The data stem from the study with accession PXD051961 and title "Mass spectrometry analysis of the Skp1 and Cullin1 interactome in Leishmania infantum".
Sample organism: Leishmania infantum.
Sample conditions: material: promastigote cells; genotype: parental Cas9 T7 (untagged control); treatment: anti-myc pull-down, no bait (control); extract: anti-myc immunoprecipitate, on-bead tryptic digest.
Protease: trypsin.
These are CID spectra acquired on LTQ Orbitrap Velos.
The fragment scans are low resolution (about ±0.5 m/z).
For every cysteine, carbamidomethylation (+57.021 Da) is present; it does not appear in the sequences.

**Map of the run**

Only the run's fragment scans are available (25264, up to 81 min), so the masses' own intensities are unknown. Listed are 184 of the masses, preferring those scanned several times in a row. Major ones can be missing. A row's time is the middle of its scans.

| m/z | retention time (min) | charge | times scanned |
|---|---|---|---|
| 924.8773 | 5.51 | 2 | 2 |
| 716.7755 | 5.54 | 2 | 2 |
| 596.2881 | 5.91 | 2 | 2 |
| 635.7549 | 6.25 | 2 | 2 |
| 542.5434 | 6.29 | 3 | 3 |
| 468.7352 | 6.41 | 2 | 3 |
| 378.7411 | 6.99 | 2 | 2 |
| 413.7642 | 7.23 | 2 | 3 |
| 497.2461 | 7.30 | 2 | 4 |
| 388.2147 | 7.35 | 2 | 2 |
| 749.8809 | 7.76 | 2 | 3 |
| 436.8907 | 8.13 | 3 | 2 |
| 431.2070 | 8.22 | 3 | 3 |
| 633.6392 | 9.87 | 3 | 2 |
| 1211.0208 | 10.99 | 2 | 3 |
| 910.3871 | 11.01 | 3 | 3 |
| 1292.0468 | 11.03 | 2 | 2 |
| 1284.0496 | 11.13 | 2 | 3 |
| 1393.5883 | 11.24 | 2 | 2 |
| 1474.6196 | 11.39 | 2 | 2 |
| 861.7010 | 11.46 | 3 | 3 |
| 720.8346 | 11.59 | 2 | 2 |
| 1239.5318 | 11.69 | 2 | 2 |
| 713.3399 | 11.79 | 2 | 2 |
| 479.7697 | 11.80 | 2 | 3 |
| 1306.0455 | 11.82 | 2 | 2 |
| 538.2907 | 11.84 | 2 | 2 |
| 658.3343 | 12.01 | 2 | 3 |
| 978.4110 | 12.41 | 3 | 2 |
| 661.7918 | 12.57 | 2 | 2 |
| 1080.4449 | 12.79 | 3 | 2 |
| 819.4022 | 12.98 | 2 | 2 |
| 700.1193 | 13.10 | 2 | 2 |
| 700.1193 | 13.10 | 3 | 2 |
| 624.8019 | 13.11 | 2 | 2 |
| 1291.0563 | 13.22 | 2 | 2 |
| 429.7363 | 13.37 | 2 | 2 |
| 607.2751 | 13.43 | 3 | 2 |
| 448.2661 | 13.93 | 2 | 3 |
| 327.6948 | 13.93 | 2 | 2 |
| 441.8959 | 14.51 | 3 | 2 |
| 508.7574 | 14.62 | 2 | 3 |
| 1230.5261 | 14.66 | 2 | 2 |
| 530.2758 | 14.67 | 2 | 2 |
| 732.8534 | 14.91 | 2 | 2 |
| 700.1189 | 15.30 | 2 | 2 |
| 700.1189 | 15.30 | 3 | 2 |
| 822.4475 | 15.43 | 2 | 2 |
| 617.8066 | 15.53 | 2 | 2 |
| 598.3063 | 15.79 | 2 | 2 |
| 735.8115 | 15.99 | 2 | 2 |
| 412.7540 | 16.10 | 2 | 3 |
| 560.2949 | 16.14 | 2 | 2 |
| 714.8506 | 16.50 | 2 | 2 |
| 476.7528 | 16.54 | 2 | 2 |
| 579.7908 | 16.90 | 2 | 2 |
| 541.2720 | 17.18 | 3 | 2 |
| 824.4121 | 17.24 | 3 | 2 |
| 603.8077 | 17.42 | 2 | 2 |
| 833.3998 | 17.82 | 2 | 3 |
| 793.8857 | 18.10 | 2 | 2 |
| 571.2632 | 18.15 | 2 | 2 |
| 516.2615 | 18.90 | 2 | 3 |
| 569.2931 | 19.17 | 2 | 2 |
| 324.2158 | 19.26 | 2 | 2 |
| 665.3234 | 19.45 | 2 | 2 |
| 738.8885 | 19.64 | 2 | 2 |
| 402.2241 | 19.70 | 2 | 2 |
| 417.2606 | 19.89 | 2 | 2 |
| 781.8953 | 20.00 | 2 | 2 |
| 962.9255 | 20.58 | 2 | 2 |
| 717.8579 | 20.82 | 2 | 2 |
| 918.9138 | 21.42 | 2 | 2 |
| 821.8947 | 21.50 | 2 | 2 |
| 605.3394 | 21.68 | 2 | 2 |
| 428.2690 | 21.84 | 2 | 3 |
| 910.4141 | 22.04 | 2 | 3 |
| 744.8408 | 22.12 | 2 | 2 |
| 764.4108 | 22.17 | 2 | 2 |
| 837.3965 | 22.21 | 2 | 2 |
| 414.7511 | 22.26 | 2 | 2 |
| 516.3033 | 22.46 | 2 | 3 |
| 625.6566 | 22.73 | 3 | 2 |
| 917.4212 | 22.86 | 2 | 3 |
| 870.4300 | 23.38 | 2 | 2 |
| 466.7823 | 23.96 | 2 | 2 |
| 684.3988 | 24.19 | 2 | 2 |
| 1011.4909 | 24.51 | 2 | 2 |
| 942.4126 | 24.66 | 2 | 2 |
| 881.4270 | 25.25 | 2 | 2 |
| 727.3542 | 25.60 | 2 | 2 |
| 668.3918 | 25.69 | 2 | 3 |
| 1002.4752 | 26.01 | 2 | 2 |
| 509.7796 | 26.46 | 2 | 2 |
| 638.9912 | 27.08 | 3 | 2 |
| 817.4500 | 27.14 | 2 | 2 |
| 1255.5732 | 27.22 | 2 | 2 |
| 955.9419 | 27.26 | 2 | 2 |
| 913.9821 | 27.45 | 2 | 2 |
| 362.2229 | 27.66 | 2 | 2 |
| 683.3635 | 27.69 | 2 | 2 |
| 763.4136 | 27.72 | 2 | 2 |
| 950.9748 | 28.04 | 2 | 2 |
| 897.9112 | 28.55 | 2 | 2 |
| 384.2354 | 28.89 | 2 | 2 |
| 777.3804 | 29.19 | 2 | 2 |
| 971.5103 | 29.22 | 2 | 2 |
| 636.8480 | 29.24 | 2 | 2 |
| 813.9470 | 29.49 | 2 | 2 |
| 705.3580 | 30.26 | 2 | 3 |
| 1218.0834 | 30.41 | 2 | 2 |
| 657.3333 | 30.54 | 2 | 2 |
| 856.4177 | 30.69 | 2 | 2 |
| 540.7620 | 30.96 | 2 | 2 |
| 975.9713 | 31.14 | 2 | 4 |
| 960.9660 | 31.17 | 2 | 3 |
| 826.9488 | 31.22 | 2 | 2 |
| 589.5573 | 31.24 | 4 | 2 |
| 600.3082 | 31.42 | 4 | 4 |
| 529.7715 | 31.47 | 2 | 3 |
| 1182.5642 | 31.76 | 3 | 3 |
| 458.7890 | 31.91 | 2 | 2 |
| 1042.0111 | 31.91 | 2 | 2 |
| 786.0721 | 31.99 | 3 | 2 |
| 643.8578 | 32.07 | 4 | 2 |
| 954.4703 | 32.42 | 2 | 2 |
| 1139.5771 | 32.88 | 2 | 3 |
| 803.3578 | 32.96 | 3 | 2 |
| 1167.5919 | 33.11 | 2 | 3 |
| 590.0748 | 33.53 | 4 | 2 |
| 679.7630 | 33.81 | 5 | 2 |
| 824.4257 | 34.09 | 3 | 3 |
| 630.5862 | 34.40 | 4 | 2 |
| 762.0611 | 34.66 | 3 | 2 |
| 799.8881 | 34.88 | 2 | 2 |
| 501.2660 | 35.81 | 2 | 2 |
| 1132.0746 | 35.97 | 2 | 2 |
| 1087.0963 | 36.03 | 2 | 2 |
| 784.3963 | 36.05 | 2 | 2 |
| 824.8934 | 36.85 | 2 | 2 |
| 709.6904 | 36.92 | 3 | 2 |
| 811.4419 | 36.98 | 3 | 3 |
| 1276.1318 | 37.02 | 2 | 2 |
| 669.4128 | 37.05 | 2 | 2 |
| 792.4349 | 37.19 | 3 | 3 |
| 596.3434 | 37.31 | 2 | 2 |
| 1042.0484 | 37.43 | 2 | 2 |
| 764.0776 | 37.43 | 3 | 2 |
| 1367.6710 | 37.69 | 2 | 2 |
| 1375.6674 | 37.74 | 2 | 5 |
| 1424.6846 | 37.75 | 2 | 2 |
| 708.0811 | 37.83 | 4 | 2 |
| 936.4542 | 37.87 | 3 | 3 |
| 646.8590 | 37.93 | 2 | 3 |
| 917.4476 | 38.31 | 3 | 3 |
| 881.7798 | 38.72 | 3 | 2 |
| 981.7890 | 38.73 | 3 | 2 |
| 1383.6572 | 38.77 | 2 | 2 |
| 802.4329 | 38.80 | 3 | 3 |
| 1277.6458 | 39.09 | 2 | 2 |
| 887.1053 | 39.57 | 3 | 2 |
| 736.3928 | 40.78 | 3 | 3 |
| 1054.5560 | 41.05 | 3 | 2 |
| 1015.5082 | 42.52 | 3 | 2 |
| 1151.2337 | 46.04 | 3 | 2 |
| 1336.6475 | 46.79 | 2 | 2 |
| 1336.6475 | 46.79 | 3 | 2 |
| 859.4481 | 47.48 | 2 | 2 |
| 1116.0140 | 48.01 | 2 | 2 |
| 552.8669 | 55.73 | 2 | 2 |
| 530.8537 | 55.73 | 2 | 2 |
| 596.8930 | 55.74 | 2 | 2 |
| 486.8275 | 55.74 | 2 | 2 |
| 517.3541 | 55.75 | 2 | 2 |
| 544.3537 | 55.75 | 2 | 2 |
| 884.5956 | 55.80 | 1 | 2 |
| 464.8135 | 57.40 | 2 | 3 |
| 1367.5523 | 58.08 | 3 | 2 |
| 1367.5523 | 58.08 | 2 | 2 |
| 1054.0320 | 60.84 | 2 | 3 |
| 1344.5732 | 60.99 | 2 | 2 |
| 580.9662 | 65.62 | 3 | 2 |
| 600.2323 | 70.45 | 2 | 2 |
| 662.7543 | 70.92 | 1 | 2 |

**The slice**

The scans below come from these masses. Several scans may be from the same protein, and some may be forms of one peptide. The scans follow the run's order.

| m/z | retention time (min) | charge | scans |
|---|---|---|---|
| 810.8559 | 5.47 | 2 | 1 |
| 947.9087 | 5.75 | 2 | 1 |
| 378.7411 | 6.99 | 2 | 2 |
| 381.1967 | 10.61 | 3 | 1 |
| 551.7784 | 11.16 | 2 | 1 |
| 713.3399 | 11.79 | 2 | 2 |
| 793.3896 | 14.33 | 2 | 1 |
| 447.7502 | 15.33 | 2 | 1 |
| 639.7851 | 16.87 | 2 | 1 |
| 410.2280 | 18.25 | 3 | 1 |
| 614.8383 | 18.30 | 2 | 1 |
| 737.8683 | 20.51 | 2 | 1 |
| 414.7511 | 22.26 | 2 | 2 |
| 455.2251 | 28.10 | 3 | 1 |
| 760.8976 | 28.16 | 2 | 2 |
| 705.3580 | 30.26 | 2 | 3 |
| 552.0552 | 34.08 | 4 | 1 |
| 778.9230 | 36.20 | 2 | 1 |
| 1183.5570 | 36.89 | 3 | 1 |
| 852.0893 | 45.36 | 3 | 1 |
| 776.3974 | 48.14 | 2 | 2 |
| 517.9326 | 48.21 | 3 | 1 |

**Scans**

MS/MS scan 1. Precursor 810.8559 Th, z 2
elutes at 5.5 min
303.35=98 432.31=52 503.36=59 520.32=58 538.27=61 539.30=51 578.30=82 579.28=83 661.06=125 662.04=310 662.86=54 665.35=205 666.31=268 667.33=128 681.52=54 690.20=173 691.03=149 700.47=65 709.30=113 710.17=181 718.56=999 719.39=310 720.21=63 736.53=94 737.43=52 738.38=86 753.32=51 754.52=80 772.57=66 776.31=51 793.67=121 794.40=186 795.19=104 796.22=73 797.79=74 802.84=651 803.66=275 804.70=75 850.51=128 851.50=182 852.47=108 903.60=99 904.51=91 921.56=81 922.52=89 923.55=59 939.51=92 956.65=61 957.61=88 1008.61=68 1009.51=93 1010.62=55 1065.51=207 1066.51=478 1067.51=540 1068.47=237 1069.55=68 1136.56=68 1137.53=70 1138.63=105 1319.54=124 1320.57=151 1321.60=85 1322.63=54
Proposed sequence: SVGGPSAGSANASCDQR, 0.99
Source protein: Hypothetical_protein_-_conserved (LINF_340013300, A0A6L0XYQ8)
Fragment ions:
303.35 y2
538.27 b7-H2O
578.30 y4
661.06 y13(2+)
665.35 y5
700.47 b9
736.53 y6
737.43 y6 13C
753.32 b10-H2O
802.84 parent-NH3(2+)
850.51 y7
921.56 y8
939.51 b12-NH3
956.65 b12
1008.61 y9
1065.51 y10
1136.56 y11
1320.57 y13
1321.60 y13 13C

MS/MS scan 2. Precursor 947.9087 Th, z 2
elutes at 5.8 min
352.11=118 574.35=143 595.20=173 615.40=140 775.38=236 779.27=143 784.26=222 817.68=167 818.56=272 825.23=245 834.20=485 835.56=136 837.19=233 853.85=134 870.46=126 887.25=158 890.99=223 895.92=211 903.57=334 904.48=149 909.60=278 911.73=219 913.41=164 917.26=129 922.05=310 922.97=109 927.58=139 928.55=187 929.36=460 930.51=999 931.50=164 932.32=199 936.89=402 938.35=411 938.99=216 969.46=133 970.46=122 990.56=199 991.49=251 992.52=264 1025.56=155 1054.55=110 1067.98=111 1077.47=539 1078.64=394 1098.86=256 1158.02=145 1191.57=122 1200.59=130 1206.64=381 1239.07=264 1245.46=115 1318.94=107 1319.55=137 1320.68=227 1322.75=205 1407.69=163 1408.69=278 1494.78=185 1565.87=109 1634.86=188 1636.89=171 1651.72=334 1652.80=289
Proposed sequence: IDTASSNESSQCGANEPK, 0.99
Source protein: Hypothetical_protein_-_conserved (LINF_320008600, A0A6L0XXN0)
Fragment ions:
615.40 y6
775.38 y7
818.56 b8
834.20 y16(2+)
903.57 y8
904.48 y8 13C
938.99 parent-H2O(2+)
990.56 y9
992.52 b10
1077.47 y10
1078.64 y10 13C
1206.64 y11
1319.55 b13-H2O
1320.68 y12
1407.69 y13
1408.69 b14
1494.78 y14
1565.87 y15
1651.72 b16
1652.80 b16 13C

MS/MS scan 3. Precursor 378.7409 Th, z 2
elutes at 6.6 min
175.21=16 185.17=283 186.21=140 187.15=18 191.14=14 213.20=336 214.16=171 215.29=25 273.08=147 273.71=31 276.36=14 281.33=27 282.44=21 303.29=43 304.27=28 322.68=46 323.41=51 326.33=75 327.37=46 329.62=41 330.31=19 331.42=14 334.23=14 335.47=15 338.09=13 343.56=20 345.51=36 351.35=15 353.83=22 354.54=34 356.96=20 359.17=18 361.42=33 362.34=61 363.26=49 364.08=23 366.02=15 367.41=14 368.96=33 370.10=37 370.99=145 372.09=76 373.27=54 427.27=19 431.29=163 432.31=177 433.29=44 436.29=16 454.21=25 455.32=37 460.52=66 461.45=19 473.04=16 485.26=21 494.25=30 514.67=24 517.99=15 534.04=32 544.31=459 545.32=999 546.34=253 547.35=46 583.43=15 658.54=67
Proposed sequence: VLLAGQR, 0.70 / LVPGSKR, 0.20
Another sequence also explains some of the peaks.
Source protein: Hypothetical_protein_-_conserved (LINF_280028600, A0A6L0XI25), if the peptide is right
Fragment ions (first sequence):
185.17 a2
213.20 b2
273.08 y5(2+)
303.29 y2
326.33 b3
431.29 y4
544.31 y5

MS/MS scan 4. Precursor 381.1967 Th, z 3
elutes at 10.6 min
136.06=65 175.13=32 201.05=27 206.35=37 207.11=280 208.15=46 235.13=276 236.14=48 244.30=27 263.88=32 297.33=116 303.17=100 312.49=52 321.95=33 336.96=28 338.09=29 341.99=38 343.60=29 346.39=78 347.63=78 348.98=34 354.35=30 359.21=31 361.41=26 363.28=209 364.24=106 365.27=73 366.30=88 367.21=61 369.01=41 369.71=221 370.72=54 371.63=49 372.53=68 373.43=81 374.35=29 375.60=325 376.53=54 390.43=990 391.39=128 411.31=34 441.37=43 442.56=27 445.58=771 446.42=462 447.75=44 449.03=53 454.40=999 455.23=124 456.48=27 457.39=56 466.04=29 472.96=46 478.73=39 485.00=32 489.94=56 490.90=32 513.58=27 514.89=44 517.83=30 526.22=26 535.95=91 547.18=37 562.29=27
Proposed sequence: AYQPGVDVHR, 0.99
Source protein: Enoyl-CoA_reductase_-_putative (LINF_250024400, A0A6L0XF70)
Fragment ions:
136.06 Imm-Y
175.13 y1
207.11 a2
235.13 b2
303.17 y8(3+)
363.28 b3
366.30 b7(2+)
375.60 parent-H2O(3+)
390.43 y7(2+)
411.31 y3
454.40 y8(2+)
526.22 y4
535.95 y9(2+)

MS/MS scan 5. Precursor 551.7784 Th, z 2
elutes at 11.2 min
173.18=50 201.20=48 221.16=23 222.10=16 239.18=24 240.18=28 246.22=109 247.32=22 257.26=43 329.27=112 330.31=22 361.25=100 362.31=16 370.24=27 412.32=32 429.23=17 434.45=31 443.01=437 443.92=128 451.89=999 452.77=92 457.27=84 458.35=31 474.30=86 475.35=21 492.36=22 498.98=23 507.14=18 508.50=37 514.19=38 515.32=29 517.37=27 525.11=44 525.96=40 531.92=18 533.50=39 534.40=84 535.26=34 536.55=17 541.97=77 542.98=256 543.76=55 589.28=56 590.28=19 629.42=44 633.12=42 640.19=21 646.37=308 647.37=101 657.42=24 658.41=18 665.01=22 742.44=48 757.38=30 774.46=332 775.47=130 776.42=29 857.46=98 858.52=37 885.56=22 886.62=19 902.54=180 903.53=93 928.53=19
Proposed sequence: SIQQGDLDAR, 0.99
Source protein: Hypothetical_protein_-_conserved (LINF_340013300, A0A6L0XYQ8)
Fragment ions:
173.18 a2
201.20 b2
246.22 y2
329.27 b3
361.25 y3
362.31 y3 13C
443.01 y8-H2O(2+)
451.89 y8(2+)
457.27 b4
458.35 b4 13C
474.30 y4
475.35 y4 13C
514.19 b5
542.98 parent-H2O(2+)
589.28 y5
590.28 y5 13C
646.37 y6
647.37 y6 13C
742.44 b7
757.38 y7-NH3
774.46 y7
775.47 y7 13C
857.46 b8
858.52 b8 13C
885.56 y8-NH3
902.54 y8
903.53 y8 13C
928.53 b9

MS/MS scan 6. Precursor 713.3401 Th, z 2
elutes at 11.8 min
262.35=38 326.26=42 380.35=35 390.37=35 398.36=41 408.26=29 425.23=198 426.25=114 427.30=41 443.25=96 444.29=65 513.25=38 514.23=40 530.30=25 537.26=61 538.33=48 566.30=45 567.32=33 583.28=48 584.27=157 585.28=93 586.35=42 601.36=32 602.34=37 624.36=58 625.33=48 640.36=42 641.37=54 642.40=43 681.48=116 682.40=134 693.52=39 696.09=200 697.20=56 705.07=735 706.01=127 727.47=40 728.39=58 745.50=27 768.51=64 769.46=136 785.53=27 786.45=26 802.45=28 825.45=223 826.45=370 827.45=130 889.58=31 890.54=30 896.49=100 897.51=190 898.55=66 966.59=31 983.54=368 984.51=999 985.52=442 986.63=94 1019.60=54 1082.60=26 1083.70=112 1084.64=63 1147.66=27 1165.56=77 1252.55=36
Proposed sequence: AGNTVSAGSGSFGASR, 0.99
Source protein: Hypothetical_protein (LINF_340018500, A0A6L0XZH3)
Fragment ions:
262.35 y2
326.26 b4-H2O
390.37 y4
425.23 b5-H2O
443.25 b5
513.25 b6-NH3
530.30 b6
537.26 y5
584.27 b7-NH3
601.36 b7
624.36 y6
640.36 b8-H2O
641.37 b8-NH3
681.48 y7
727.47 b9-H2O
728.39 b9-NH3
745.50 b9
768.51 y8
802.45 b10
825.45 y9
889.58 b11
896.49 y10
966.59 y11-NH3
983.54 y11
1019.60 b12-NH3
1082.60 y12
1147.66 b14-NH3
1165.56 y13-H2O

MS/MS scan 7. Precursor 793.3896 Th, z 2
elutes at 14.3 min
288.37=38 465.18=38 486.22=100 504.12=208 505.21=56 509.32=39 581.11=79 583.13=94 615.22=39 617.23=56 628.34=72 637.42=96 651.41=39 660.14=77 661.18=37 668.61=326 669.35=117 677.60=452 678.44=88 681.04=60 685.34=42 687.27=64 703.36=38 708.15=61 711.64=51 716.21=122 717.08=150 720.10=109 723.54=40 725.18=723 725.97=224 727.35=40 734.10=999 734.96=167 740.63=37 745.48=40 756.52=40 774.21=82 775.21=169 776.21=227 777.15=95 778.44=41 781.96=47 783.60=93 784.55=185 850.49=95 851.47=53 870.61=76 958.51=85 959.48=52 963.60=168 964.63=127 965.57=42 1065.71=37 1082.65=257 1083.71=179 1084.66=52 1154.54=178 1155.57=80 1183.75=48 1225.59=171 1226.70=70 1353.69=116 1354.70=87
Proposed sequence: GTEDTPDNKPVAQIT, 0.99
Source protein: Large ribosomal subunit protein uL23m (LINF_250014700, A0A6L0XQU5)
Fragment ions:
486.22 b5-H2O
504.12 b5
505.21 b5 13C
628.34 y6
677.60 b13(2+)
716.21 b7
734.10 b14(2+)
756.52 y7
784.55 parent-H2O(2+)
870.61 y8
958.51 b9
959.48 b9 13C
1082.65 y10
1083.71 y10 13C
1154.54 b11
1155.57 b11 13C
1183.75 y11
1225.59 b12
1226.70 b12 13C
1353.69 b13
1354.70 b13 13C

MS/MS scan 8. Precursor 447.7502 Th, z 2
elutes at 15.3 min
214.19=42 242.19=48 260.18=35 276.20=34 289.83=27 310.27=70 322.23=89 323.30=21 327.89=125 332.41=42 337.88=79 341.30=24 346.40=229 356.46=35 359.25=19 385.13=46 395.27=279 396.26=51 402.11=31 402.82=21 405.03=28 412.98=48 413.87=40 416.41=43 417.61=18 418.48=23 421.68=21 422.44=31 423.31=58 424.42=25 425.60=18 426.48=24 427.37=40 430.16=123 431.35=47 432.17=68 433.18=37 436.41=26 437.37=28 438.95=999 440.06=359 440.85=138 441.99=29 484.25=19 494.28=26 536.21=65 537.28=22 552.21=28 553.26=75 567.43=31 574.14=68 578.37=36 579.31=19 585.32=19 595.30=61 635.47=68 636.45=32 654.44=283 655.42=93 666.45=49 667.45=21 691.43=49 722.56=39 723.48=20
Proposed sequence: DGSVIIYK, 0.98
Source protein: Enoyl-CoA_reductase_-_putative (LINF_250024400, A0A6L0XF70)
Fragment ions:
242.19 b3-H2O
260.18 b3
310.27 y2
359.25 b4
423.31 y3
438.95 parent-H2O(2+)
567.43 b6-H2O
585.32 b6
635.47 y5
636.45 y5 13C
722.56 y6
723.48 y6 13C

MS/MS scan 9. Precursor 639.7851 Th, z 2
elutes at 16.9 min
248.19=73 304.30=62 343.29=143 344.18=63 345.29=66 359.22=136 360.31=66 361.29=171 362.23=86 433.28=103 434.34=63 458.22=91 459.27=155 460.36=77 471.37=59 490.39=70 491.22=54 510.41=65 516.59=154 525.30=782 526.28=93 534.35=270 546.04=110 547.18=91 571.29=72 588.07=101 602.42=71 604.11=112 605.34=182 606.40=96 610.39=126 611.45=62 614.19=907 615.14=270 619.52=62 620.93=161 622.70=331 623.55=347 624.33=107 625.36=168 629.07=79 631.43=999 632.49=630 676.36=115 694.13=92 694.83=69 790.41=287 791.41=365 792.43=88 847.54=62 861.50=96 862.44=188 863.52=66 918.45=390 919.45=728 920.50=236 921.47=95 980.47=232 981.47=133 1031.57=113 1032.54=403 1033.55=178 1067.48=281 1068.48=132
Proposed sequence: CSLGADELEER, 0.99
Source protein: Hypothetical_protein_-_conserved (LINF_340013300, A0A6L0XYQ8)
Fragment ions:
248.19 b2
304.30 y2
343.29 b3-H2O
361.29 b3
433.28 y3
471.37 b5-H2O
516.59 y9(2+)
604.11 b6
790.41 y6
861.50 y7
918.45 y8
1031.57 y9

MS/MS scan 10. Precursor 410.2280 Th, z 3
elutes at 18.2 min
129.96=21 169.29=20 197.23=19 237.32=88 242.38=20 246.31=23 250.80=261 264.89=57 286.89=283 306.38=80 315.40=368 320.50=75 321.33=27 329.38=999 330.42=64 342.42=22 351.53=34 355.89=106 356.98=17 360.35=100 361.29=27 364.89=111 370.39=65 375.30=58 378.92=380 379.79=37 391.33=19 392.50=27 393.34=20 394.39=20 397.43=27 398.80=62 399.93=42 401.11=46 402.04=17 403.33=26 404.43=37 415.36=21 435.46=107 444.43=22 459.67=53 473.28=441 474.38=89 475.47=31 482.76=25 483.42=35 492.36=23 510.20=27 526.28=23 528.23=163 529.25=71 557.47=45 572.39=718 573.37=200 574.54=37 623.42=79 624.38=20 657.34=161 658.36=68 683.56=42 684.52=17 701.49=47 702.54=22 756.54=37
Proposed sequence: YHNIEVLNVK, 0.99
Source protein: 60S ribosomal protein L18a (LINF_320014400, A0A6L0XMX3)
Fragment ions:
237.32 y4(2+)
246.31 y2
286.89 y5(2+)
329.38 b5(2+)
355.89 y9(3+)
360.35 y3
361.29 y3 13C
378.92 b6(2+)
435.46 b7(2+)
473.28 y4
474.38 y4 13C
492.36 b8(2+)
528.23 b4
529.25 b4 13C
572.39 y5
573.37 y5 13C
657.34 b5
658.36 b5 13C
701.49 y6
702.54 y6 13C

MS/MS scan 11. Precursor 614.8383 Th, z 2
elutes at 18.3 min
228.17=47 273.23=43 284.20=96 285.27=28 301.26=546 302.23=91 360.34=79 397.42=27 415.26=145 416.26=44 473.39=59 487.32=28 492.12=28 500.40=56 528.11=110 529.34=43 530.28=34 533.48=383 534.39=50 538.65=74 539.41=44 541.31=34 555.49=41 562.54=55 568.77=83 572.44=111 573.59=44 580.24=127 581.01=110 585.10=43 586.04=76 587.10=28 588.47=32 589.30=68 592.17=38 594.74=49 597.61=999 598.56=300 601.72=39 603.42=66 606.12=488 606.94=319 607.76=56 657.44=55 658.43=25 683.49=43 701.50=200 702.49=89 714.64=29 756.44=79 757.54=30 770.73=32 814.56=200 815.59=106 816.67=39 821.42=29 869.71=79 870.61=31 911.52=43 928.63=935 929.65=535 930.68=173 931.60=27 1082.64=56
The same neutral mass as scan 10, at another charge and at about the same time. The peaks in common include that scan's b5, y3, y4, y5 and y6.
Proposed sequence: YHNIEVLNVK, 0.99
Source protein: 60S ribosomal protein L18a (LINF_320014400, A0A6L0XMX3)
Fragment ions:
273.23 a2
284.20 b2-NH3
301.26 b2
360.34 y3
415.26 b3
416.26 b3 13C
473.39 y4
500.40 a4
533.48 y9(2+)
555.49 y5-NH3
572.44 y5
573.59 y5 13C
606.12 parent-H2O(2+)
657.44 b5
658.43 b5 13C
683.49 y6-H2O
701.50 y6
702.49 y6 13C
756.44 b6
757.54 b6 13C
814.56 y7
815.59 y7 13C
911.52 y8-NH3
928.63 y8
929.65 y8 13C
1082.64 b9

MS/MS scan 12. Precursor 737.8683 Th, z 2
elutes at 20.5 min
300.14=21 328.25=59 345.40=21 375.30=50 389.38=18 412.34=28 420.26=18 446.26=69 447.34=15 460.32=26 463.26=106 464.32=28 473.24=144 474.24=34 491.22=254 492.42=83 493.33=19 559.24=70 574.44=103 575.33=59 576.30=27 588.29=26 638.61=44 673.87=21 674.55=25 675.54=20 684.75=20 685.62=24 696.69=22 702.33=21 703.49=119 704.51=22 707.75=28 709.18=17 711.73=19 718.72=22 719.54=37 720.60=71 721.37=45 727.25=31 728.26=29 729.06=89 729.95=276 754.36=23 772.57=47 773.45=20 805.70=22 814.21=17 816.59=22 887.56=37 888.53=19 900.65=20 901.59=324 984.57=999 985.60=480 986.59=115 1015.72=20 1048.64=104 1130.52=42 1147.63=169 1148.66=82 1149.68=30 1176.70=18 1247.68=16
Proposed sequence: AGAGAYPAIQDDGLR, 0.99
Source protein: Hypothetical_protein_-_conserved (LINF_340013300, A0A6L0XYQ8)
Fragment ions:
300.14 a5
345.40 y3
460.32 y4
463.26 a6
473.24 b6-H2O
491.22 b6
492.42 b6 13C
574.44 y10(2+)
575.33 y5
576.30 y5 13C
588.29 b7
673.87 y13(2+)
703.49 y6
704.51 y6 13C
729.06 parent-H2O(2+)
754.36 b9-H2O
772.57 b9
773.45 b9 13C
816.59 y7
887.56 y8
888.53 y8 13C
900.65 b10
984.57 y9
985.60 y9 13C
1130.52 b12
1147.63 y10
1148.66 y10 13C

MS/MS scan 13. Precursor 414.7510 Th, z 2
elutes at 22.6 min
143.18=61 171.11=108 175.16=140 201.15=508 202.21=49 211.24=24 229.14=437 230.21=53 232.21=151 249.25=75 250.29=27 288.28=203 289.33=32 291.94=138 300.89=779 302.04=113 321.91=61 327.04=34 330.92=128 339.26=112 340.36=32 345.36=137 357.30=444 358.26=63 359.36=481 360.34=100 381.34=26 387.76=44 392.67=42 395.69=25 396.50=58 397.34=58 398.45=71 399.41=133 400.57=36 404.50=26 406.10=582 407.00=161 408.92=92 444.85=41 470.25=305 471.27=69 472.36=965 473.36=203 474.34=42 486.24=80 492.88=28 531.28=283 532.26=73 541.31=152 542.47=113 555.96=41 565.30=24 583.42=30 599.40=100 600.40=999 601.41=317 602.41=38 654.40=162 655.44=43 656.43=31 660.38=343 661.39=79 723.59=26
Proposed sequence: DIQLALR, 0.95
Source protein: Histone H3 (P40285)
Fragment ions:
175.16 y1
201.15 a2
229.14 b2
288.28 y2
300.89 y5(2+)
339.26 b3-H2O
357.30 b3 or y6(2+)
359.36 y3
360.34 y3 13C
406.10 parent-H2O(2+)
470.25 b4
471.27 b4 13C
472.36 y4
473.36 y4 13C
541.31 b5
583.42 y5-NH3
600.40 y5
601.41 y5 13C
654.40 b6
655.44 b6 13C

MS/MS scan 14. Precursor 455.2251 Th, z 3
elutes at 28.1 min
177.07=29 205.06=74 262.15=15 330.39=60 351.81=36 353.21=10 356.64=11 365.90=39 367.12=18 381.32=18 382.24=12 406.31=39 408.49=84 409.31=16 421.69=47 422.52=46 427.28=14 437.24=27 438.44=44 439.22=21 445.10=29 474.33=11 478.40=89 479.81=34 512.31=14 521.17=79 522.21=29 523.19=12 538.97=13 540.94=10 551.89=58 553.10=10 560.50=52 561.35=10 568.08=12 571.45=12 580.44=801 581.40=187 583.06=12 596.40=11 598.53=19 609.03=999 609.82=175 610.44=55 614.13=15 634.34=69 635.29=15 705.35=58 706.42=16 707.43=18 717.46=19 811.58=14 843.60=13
Proposed sequence: FGGFLHALDACR, 0.99
Source protein: Hypothetical_protein_-_conserved (LINF_340013300, A0A6L0XYQ8)
Fragment ions:
177.07 a2
205.06 b2
330.39 b6(2+)
365.90 b7(2+)
421.69 y7(2+)
478.40 y8(2+)
479.81 b9(2+)
521.17 y4
551.89 y9(2+)
580.44 y10(2+)
609.03 y11(2+)
634.34 y5
635.29 y5 13C
705.35 y6
706.42 y6 13C

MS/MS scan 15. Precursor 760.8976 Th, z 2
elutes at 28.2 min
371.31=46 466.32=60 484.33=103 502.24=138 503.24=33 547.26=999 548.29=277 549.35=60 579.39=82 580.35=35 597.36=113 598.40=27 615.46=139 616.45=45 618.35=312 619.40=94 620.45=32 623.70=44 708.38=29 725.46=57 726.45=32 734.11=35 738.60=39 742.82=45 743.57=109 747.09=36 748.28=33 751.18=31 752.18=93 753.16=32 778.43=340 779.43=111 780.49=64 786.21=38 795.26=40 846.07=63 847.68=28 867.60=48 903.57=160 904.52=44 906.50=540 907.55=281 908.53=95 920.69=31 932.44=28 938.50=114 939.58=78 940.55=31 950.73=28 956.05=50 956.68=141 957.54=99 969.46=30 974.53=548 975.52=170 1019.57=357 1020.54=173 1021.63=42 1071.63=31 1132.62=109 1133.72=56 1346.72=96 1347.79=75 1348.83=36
Proposed sequence: STSLLIQCAPFQR, 0.99
Source protein: Histone H3 (P40285)
Fragment ions:
371.31 b4-H2O
484.33 b5-H2O
502.24 b5
503.24 b5 13C
547.26 y4
548.29 y4 13C
597.36 b6-H2O
598.40 b6-H2O 13C
615.46 b6
616.45 b6 13C
618.35 y5
619.40 y5 13C
725.46 b7-H2O
743.57 b7
752.18 parent-H2O(2+)
778.43 y6
779.43 y6 13C
903.57 b8
904.52 b8 13C
906.50 y7
907.55 y7 13C
974.53 b9
975.52 b9 13C
1019.57 y8
1020.54 y8 13C
1071.63 b10
1132.62 y9
1133.72 y9 13C
1346.72 b12
1347.79 b12 13C

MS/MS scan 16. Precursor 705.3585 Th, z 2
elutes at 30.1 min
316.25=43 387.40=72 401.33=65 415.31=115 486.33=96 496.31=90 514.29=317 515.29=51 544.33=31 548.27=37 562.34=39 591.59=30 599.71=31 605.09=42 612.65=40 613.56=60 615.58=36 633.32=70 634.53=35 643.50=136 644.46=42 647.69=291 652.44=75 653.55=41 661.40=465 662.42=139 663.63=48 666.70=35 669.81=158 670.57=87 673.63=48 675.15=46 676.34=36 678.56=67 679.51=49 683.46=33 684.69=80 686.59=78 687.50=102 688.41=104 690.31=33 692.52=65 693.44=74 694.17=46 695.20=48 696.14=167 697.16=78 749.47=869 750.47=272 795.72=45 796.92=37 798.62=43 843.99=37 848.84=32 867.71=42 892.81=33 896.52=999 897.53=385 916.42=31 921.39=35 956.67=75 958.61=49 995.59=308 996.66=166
Proposed sequence: LSDVVFPSFNER, 0.99
Source protein: Hypothetical_protein_-_conserved (LINF_340013300, A0A6L0XYQ8)
Fragment ions:
316.25 b3
387.40 a4
401.33 y3-NH3
415.31 b4
486.33 a5
496.31 b5-H2O
514.29 b5
515.29 b5 13C
643.50 b6-H2O
644.46 b6-H2O 13C
652.44 y5
653.55 y5 13C
661.40 b6
662.42 b6 13C
749.47 y6
750.47 y6 13C
896.52 y7
897.53 y7 13C
995.59 y8
996.66 y8 13C

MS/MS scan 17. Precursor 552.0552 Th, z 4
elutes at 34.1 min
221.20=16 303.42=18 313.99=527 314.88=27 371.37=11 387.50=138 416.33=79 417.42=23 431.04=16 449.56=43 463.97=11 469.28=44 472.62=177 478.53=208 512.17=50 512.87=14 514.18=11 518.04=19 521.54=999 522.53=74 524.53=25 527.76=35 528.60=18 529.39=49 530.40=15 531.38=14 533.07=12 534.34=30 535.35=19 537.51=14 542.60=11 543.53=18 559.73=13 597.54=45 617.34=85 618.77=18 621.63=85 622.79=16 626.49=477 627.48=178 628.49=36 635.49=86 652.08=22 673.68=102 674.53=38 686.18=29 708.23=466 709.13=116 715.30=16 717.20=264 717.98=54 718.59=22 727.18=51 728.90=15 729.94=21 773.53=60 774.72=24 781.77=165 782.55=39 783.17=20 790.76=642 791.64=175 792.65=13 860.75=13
Proposed sequence: HLSIAQYHAPNLSFPLLQR, 0.99
Source protein: 60S ribosomal protein L18a (LINF_320014400, A0A6L0XMX3)
Fragment ions:
313.99 y5(2+)
387.50 y6(2+)
416.33 y3
417.42 y3 13C
478.53 b13(3+) or y8-H2O(2+)
529.39 y4
530.40 y4 13C
626.49 y5
627.48 y5 13C
673.68 b12(2+)
717.20 b13(2+)
773.53 y6
774.72 y6 13C
781.77 b14-H2O(2+) or b14-NH3(2+)
790.76 b14(2+)

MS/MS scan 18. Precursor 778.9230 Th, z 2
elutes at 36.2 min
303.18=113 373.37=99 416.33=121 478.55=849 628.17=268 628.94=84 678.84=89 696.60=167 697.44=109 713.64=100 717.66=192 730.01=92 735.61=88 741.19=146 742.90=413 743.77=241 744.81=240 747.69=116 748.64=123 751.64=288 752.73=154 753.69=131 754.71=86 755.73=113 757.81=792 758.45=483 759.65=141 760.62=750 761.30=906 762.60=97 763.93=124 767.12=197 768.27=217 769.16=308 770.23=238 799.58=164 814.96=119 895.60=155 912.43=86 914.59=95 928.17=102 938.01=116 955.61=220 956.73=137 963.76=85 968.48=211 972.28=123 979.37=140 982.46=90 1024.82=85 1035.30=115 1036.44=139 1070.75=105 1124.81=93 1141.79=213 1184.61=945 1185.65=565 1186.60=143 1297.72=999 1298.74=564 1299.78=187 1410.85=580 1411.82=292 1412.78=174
Proposed sequence: [Acetyl]-MEIADRPLSEIIK, 0.99
Source protein: Hypothetical_protein (LINF_340018500, A0A6L0XZH3)
Fragment ions:
303.18 b2
373.37 y3
416.33 b3
478.55 y8(2+)
628.17 y11(2+)
758.45 b6
759.65 b6 13C
799.58 y7
955.61 y8
956.73 y8 13C
968.48 b8
1070.75 y9
1141.79 y10
1184.61 b10
1185.65 b10 13C
1297.72 b11
1298.74 b11 13C
1410.85 b12
1411.82 b12 13C

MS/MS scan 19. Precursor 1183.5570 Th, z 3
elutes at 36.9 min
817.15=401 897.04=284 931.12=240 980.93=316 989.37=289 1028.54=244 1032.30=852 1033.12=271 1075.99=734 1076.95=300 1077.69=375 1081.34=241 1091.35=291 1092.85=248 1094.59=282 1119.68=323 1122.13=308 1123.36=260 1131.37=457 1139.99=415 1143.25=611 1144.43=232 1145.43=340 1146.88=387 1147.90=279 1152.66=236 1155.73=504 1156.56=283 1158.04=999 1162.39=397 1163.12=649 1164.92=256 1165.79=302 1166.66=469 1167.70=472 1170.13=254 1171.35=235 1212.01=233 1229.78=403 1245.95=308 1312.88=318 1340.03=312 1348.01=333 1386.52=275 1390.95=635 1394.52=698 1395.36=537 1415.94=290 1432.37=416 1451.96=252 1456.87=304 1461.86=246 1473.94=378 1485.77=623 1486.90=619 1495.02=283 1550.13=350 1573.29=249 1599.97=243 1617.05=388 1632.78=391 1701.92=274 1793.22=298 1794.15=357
Proposed sequence: ASFNNNIGSGEPVEEELQFPGSTYNVYDTGLAK at M+1, 0.45 / ASFNNNIGSGEPVEEELQ[Deamidated]FPGSTYNVYDTGLAK, 0.05 / something unlisted, 0.50
Deamidation and a 13C precursor both add about 1 Da.
Source protein: Hypothetical_protein_-_conserved (LINF_320008600, A0A6L0XXN0), if the peptide is right
Fragment ions (first sequence):
1032.30 b19(2+)
1091.35 b11
1131.37 y20(2+)
1152.66 b22(2+)
1390.95 b26(2+)
1394.52 y26(2+)
1485.77 y14
1486.90 y14 13C
1632.78 y15

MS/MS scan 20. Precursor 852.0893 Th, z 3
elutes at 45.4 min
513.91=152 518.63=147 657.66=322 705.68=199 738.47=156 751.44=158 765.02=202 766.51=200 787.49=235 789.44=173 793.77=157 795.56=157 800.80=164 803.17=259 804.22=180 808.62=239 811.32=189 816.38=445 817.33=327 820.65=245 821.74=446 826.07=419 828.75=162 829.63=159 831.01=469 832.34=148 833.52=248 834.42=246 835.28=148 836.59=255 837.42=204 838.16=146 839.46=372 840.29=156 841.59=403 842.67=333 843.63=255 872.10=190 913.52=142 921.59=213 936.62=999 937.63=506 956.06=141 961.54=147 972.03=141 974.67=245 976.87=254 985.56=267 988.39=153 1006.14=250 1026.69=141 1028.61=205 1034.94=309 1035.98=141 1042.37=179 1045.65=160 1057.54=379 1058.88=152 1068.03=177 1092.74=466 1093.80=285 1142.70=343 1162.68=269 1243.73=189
Proposed sequence: CPITLQEALCGFEVPIEHLDGR, 0.99
Source protein: DnaJ_protein_-_putative (LINF_210010300, A0A6L0XHU9)
Fragment ions:
518.63 y9(2+)
657.66 y17(3+)
765.02 y13(2+)
821.74 y14(2+)
839.46 y7
840.29 y7 13C
913.52 b8
921.59 y16(2+)
936.62 y8
937.63 y8 13C
985.56 y17(2+)
1026.69 b9
1042.37 y18(2+)
1092.74 y19(2+)
1243.73 b11

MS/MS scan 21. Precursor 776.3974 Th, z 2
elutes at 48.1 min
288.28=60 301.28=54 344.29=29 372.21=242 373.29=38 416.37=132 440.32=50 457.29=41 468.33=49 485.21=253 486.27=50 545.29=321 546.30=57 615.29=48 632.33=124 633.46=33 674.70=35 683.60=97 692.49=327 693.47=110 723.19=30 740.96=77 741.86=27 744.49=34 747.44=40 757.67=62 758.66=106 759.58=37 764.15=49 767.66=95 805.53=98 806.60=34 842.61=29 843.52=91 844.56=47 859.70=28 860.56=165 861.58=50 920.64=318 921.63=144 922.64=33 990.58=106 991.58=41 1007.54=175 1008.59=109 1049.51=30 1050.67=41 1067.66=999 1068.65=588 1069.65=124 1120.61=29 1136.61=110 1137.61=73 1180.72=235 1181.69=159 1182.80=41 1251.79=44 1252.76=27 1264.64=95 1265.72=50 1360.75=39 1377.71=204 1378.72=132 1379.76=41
Proposed sequence: DANAIFDLFEQLR, 0.99
Source protein: Hypothetical_protein_-_conserved (LINF_340013300, A0A6L0XYQ8)
Fragment ions:
288.28 y2
301.28 b3
344.29 a4
372.21 b4
373.29 b4 13C
416.37 y3
457.29 a5
468.33 b5-NH3
485.21 b5
486.27 b5 13C
545.29 y4
546.30 y4 13C
615.29 b6-NH3
632.33 b6
633.46 b6 13C
683.60 y11(2+)
692.49 y5
693.47 y5 13C
747.44 b7
767.66 parent-H2O(2+)
805.53 y6
806.60 y6 13C
842.61 b8-H2O
843.52 b8-NH3
844.56 b8-NH3 13C
860.56 b8
861.58 b8 13C
920.64 y7
921.63 y7 13C
990.58 b9-NH3
991.58 b9-NH3 13C
1007.54 b9
1008.59 b9 13C
1050.67 y8-NH3
1067.66 y8
1068.65 y8 13C
1136.61 b10
1137.61 b10 13C
1180.72 y9
1181.69 y9 13C
1251.79 y10
1252.76 y10 13C
1264.64 b11
1265.72 b11 13C
1360.75 b12-NH3
1377.71 b12
1378.72 b12 13C

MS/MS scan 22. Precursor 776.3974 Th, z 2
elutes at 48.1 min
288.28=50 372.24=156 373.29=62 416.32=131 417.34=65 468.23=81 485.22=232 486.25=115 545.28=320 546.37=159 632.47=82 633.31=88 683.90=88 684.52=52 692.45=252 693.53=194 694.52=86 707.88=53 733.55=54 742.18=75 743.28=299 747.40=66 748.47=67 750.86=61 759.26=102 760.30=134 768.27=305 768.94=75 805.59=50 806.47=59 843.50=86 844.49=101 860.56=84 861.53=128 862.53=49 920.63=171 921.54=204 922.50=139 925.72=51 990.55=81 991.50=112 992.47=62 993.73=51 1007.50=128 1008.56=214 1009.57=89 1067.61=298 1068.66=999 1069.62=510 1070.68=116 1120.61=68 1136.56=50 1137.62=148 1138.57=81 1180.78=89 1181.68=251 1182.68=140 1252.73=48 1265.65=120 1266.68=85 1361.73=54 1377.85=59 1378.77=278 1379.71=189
Same precursor as scan 21 and at about the same time. Recurring here: that scan's y2, y3, y4, y5, y6, y7, y8 and y9.
Proposed sequence: DANAIFDLFEQLR, 0.99
Source protein: Hypothetical_protein_-_conserved (LINF_340013300, A0A6L0XYQ8)
Fragment ions:
288.28 y2
372.24 b4
416.32 y3
468.23 b5-NH3
485.22 b5
545.28 y4
632.47 b6
692.45 y5
747.40 b7
768.27 parent-NH3(2+)
805.59 y6
843.50 b8-NH3
860.56 b8
920.63 y7
990.55 b9-NH3
1007.50 b9
1067.61 y8
1136.56 b10
1180.78 y9
1377.85 b12

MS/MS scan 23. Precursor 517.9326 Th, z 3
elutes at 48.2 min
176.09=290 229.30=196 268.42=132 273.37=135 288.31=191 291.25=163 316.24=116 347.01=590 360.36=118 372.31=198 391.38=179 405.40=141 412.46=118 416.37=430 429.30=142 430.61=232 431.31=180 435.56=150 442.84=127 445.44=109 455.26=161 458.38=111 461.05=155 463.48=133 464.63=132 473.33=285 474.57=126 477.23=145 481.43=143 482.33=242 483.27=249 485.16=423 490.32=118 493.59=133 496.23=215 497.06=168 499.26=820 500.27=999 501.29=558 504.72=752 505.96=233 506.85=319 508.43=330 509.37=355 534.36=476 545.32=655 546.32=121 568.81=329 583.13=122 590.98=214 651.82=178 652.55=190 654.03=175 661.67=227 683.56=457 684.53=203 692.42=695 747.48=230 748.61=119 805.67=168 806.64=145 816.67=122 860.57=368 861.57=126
The same neutral mass as scan 21, in a different charge state and at about the same time. Recurring here: that scan's b7, b8, y2, y3, y4, y5, y6 and y11(2+).
Proposed sequence: DANAIFDLFEQLR, 0.99
Source protein: Hypothetical_protein_-_conserved (LINF_340013300, A0A6L0XYQ8)
Fragment ions:
273.37 y4(2+) or a3
288.31 y2
347.01 y5(2+)
372.31 b4
416.37 y3
461.05 y7(2+)
485.16 b5
504.72 b9(2+)
534.36 y8(2+)
545.32 y4
546.32 y4 13C
568.81 b10(2+)
590.98 y9(2+)
683.56 y11(2+)
692.42 y5
747.48 b7
748.61 b7 13C
805.67 y6
860.57 b8
861.57 b8 13C

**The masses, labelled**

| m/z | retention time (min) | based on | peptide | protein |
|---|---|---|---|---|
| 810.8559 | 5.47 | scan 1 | SVGGPSAGSANASCDQR | Hypothetical_protein_-_conserved (A0A6L0XYQ8) |
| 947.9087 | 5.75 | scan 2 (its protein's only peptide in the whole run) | IDTASSNESSQCGANEPK | Hypothetical_protein_-_conserved (A0A6L0XXN0) (rests on one peptide) |
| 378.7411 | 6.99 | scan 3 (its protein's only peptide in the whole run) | VLLAGQR (uncertain) | Hypothetical_protein_-_conserved (A0A6L0XI25), if the peptide is right (rests on one peptide) |
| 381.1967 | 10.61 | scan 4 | AYQPGVDVHR | Enoyl-CoA_reductase_-_putative (A0A6L0XF70) |
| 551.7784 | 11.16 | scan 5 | SIQQGDLDAR | Hypothetical_protein_-_conserved (A0A6L0XYQ8) |
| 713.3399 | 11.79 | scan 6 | AGNTVSAGSGSFGASR | Hypothetical_protein (A0A6L0XZH3) |
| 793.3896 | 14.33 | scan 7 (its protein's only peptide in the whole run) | GTEDTPDNKPVAQIT | Large ribosomal subunit protein uL23m (A0A6L0XQU5) (rests on one peptide) |
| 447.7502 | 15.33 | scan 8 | DGSVIIYK | Enoyl-CoA_reductase_-_putative (A0A6L0XF70) |
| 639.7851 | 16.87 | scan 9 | CSLGADELEER | Hypothetical_protein_-_conserved (A0A6L0XYQ8) |
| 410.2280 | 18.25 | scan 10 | YHNIEVLNVK | 60S ribosomal protein L18a (A0A6L0XMX3) |
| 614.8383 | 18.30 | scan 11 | YHNIEVLNVK | 60S ribosomal protein L18a (A0A6L0XMX3) |
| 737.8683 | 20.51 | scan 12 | AGAGAYPAIQDDGLR | Hypothetical_protein_-_conserved (A0A6L0XYQ8) |
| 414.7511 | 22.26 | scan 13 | DIQLALR | Histone H3 (P40285) |
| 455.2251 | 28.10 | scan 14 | FGGFLHALDACR | Hypothetical_protein_-_conserved (A0A6L0XYQ8) |
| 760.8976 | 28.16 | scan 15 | STSLLIQCAPFQR | Histone H3 (P40285) |
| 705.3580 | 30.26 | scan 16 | LSDVVFPSFNER | Hypothetical_protein_-_conserved (A0A6L0XYQ8) |
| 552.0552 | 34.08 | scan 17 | HLSIAQYHAPNLSFPLLQR | 60S ribosomal protein L18a (A0A6L0XMX3) |
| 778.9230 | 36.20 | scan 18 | [Acetyl]-MEIADRPLSEIIK | Hypothetical_protein (A0A6L0XZH3) |
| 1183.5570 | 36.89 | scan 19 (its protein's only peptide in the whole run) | ASFNNNIGSGEPVEEELQFPGSTYNVYDTGLAK at M+1 (only a guess) | Hypothetical_protein_-_conserved (A0A6L0XXN0), if the peptide is right (rests on one peptide) |
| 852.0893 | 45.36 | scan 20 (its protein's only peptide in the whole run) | CPITLQEALCGFEVPIEHLDGR | DnaJ_protein_-_putative (A0A6L0XHU9) (rests on one peptide) |
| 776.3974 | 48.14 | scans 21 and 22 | DANAIFDLFEQLR | Hypothetical_protein_-_conserved (A0A6L0XYQ8) |
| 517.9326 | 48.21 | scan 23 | DANAIFDLFEQLR | Hypothetical_protein_-_conserved (A0A6L0XYQ8) |

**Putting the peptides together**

- Scans 1, 5, 9, 12, 14, 16, 21, 22 and 23: 7 peptides of Hypothetical_protein_-_conserved (LINF_340013300, A0A6L0XYQ8). These scans cover residues 52-66, 187-203, 269-280, 337-347, 383-394, 411-420 and 455-467 of its 469 residues.
- Scans 4 and 8: 2 peptides of Enoyl-CoA_reductase_-_putative (LINF_250024400, A0A6L0XF70). These scans cover residues 31-40 and 80-87 of its 306 residues.
- Scans 6 and 18: 2 peptides of Hypothetical_protein (LINF_340018500, A0A6L0XZH3). These scans cover residues 1-13 and 90-105 of its 179 residues.
- Scans 10, 11 and 17: 2 peptides of 60S ribosomal protein L18a (LINF_320014400, A0A6L0XMX3). These scans cover residues 120-129 and 138-156 of its 179 residues.
- Scans 13 and 15: 2 peptides of Histone H3 (P40285). These scans cover residues 52-64 and 117-123 of its 129 residues.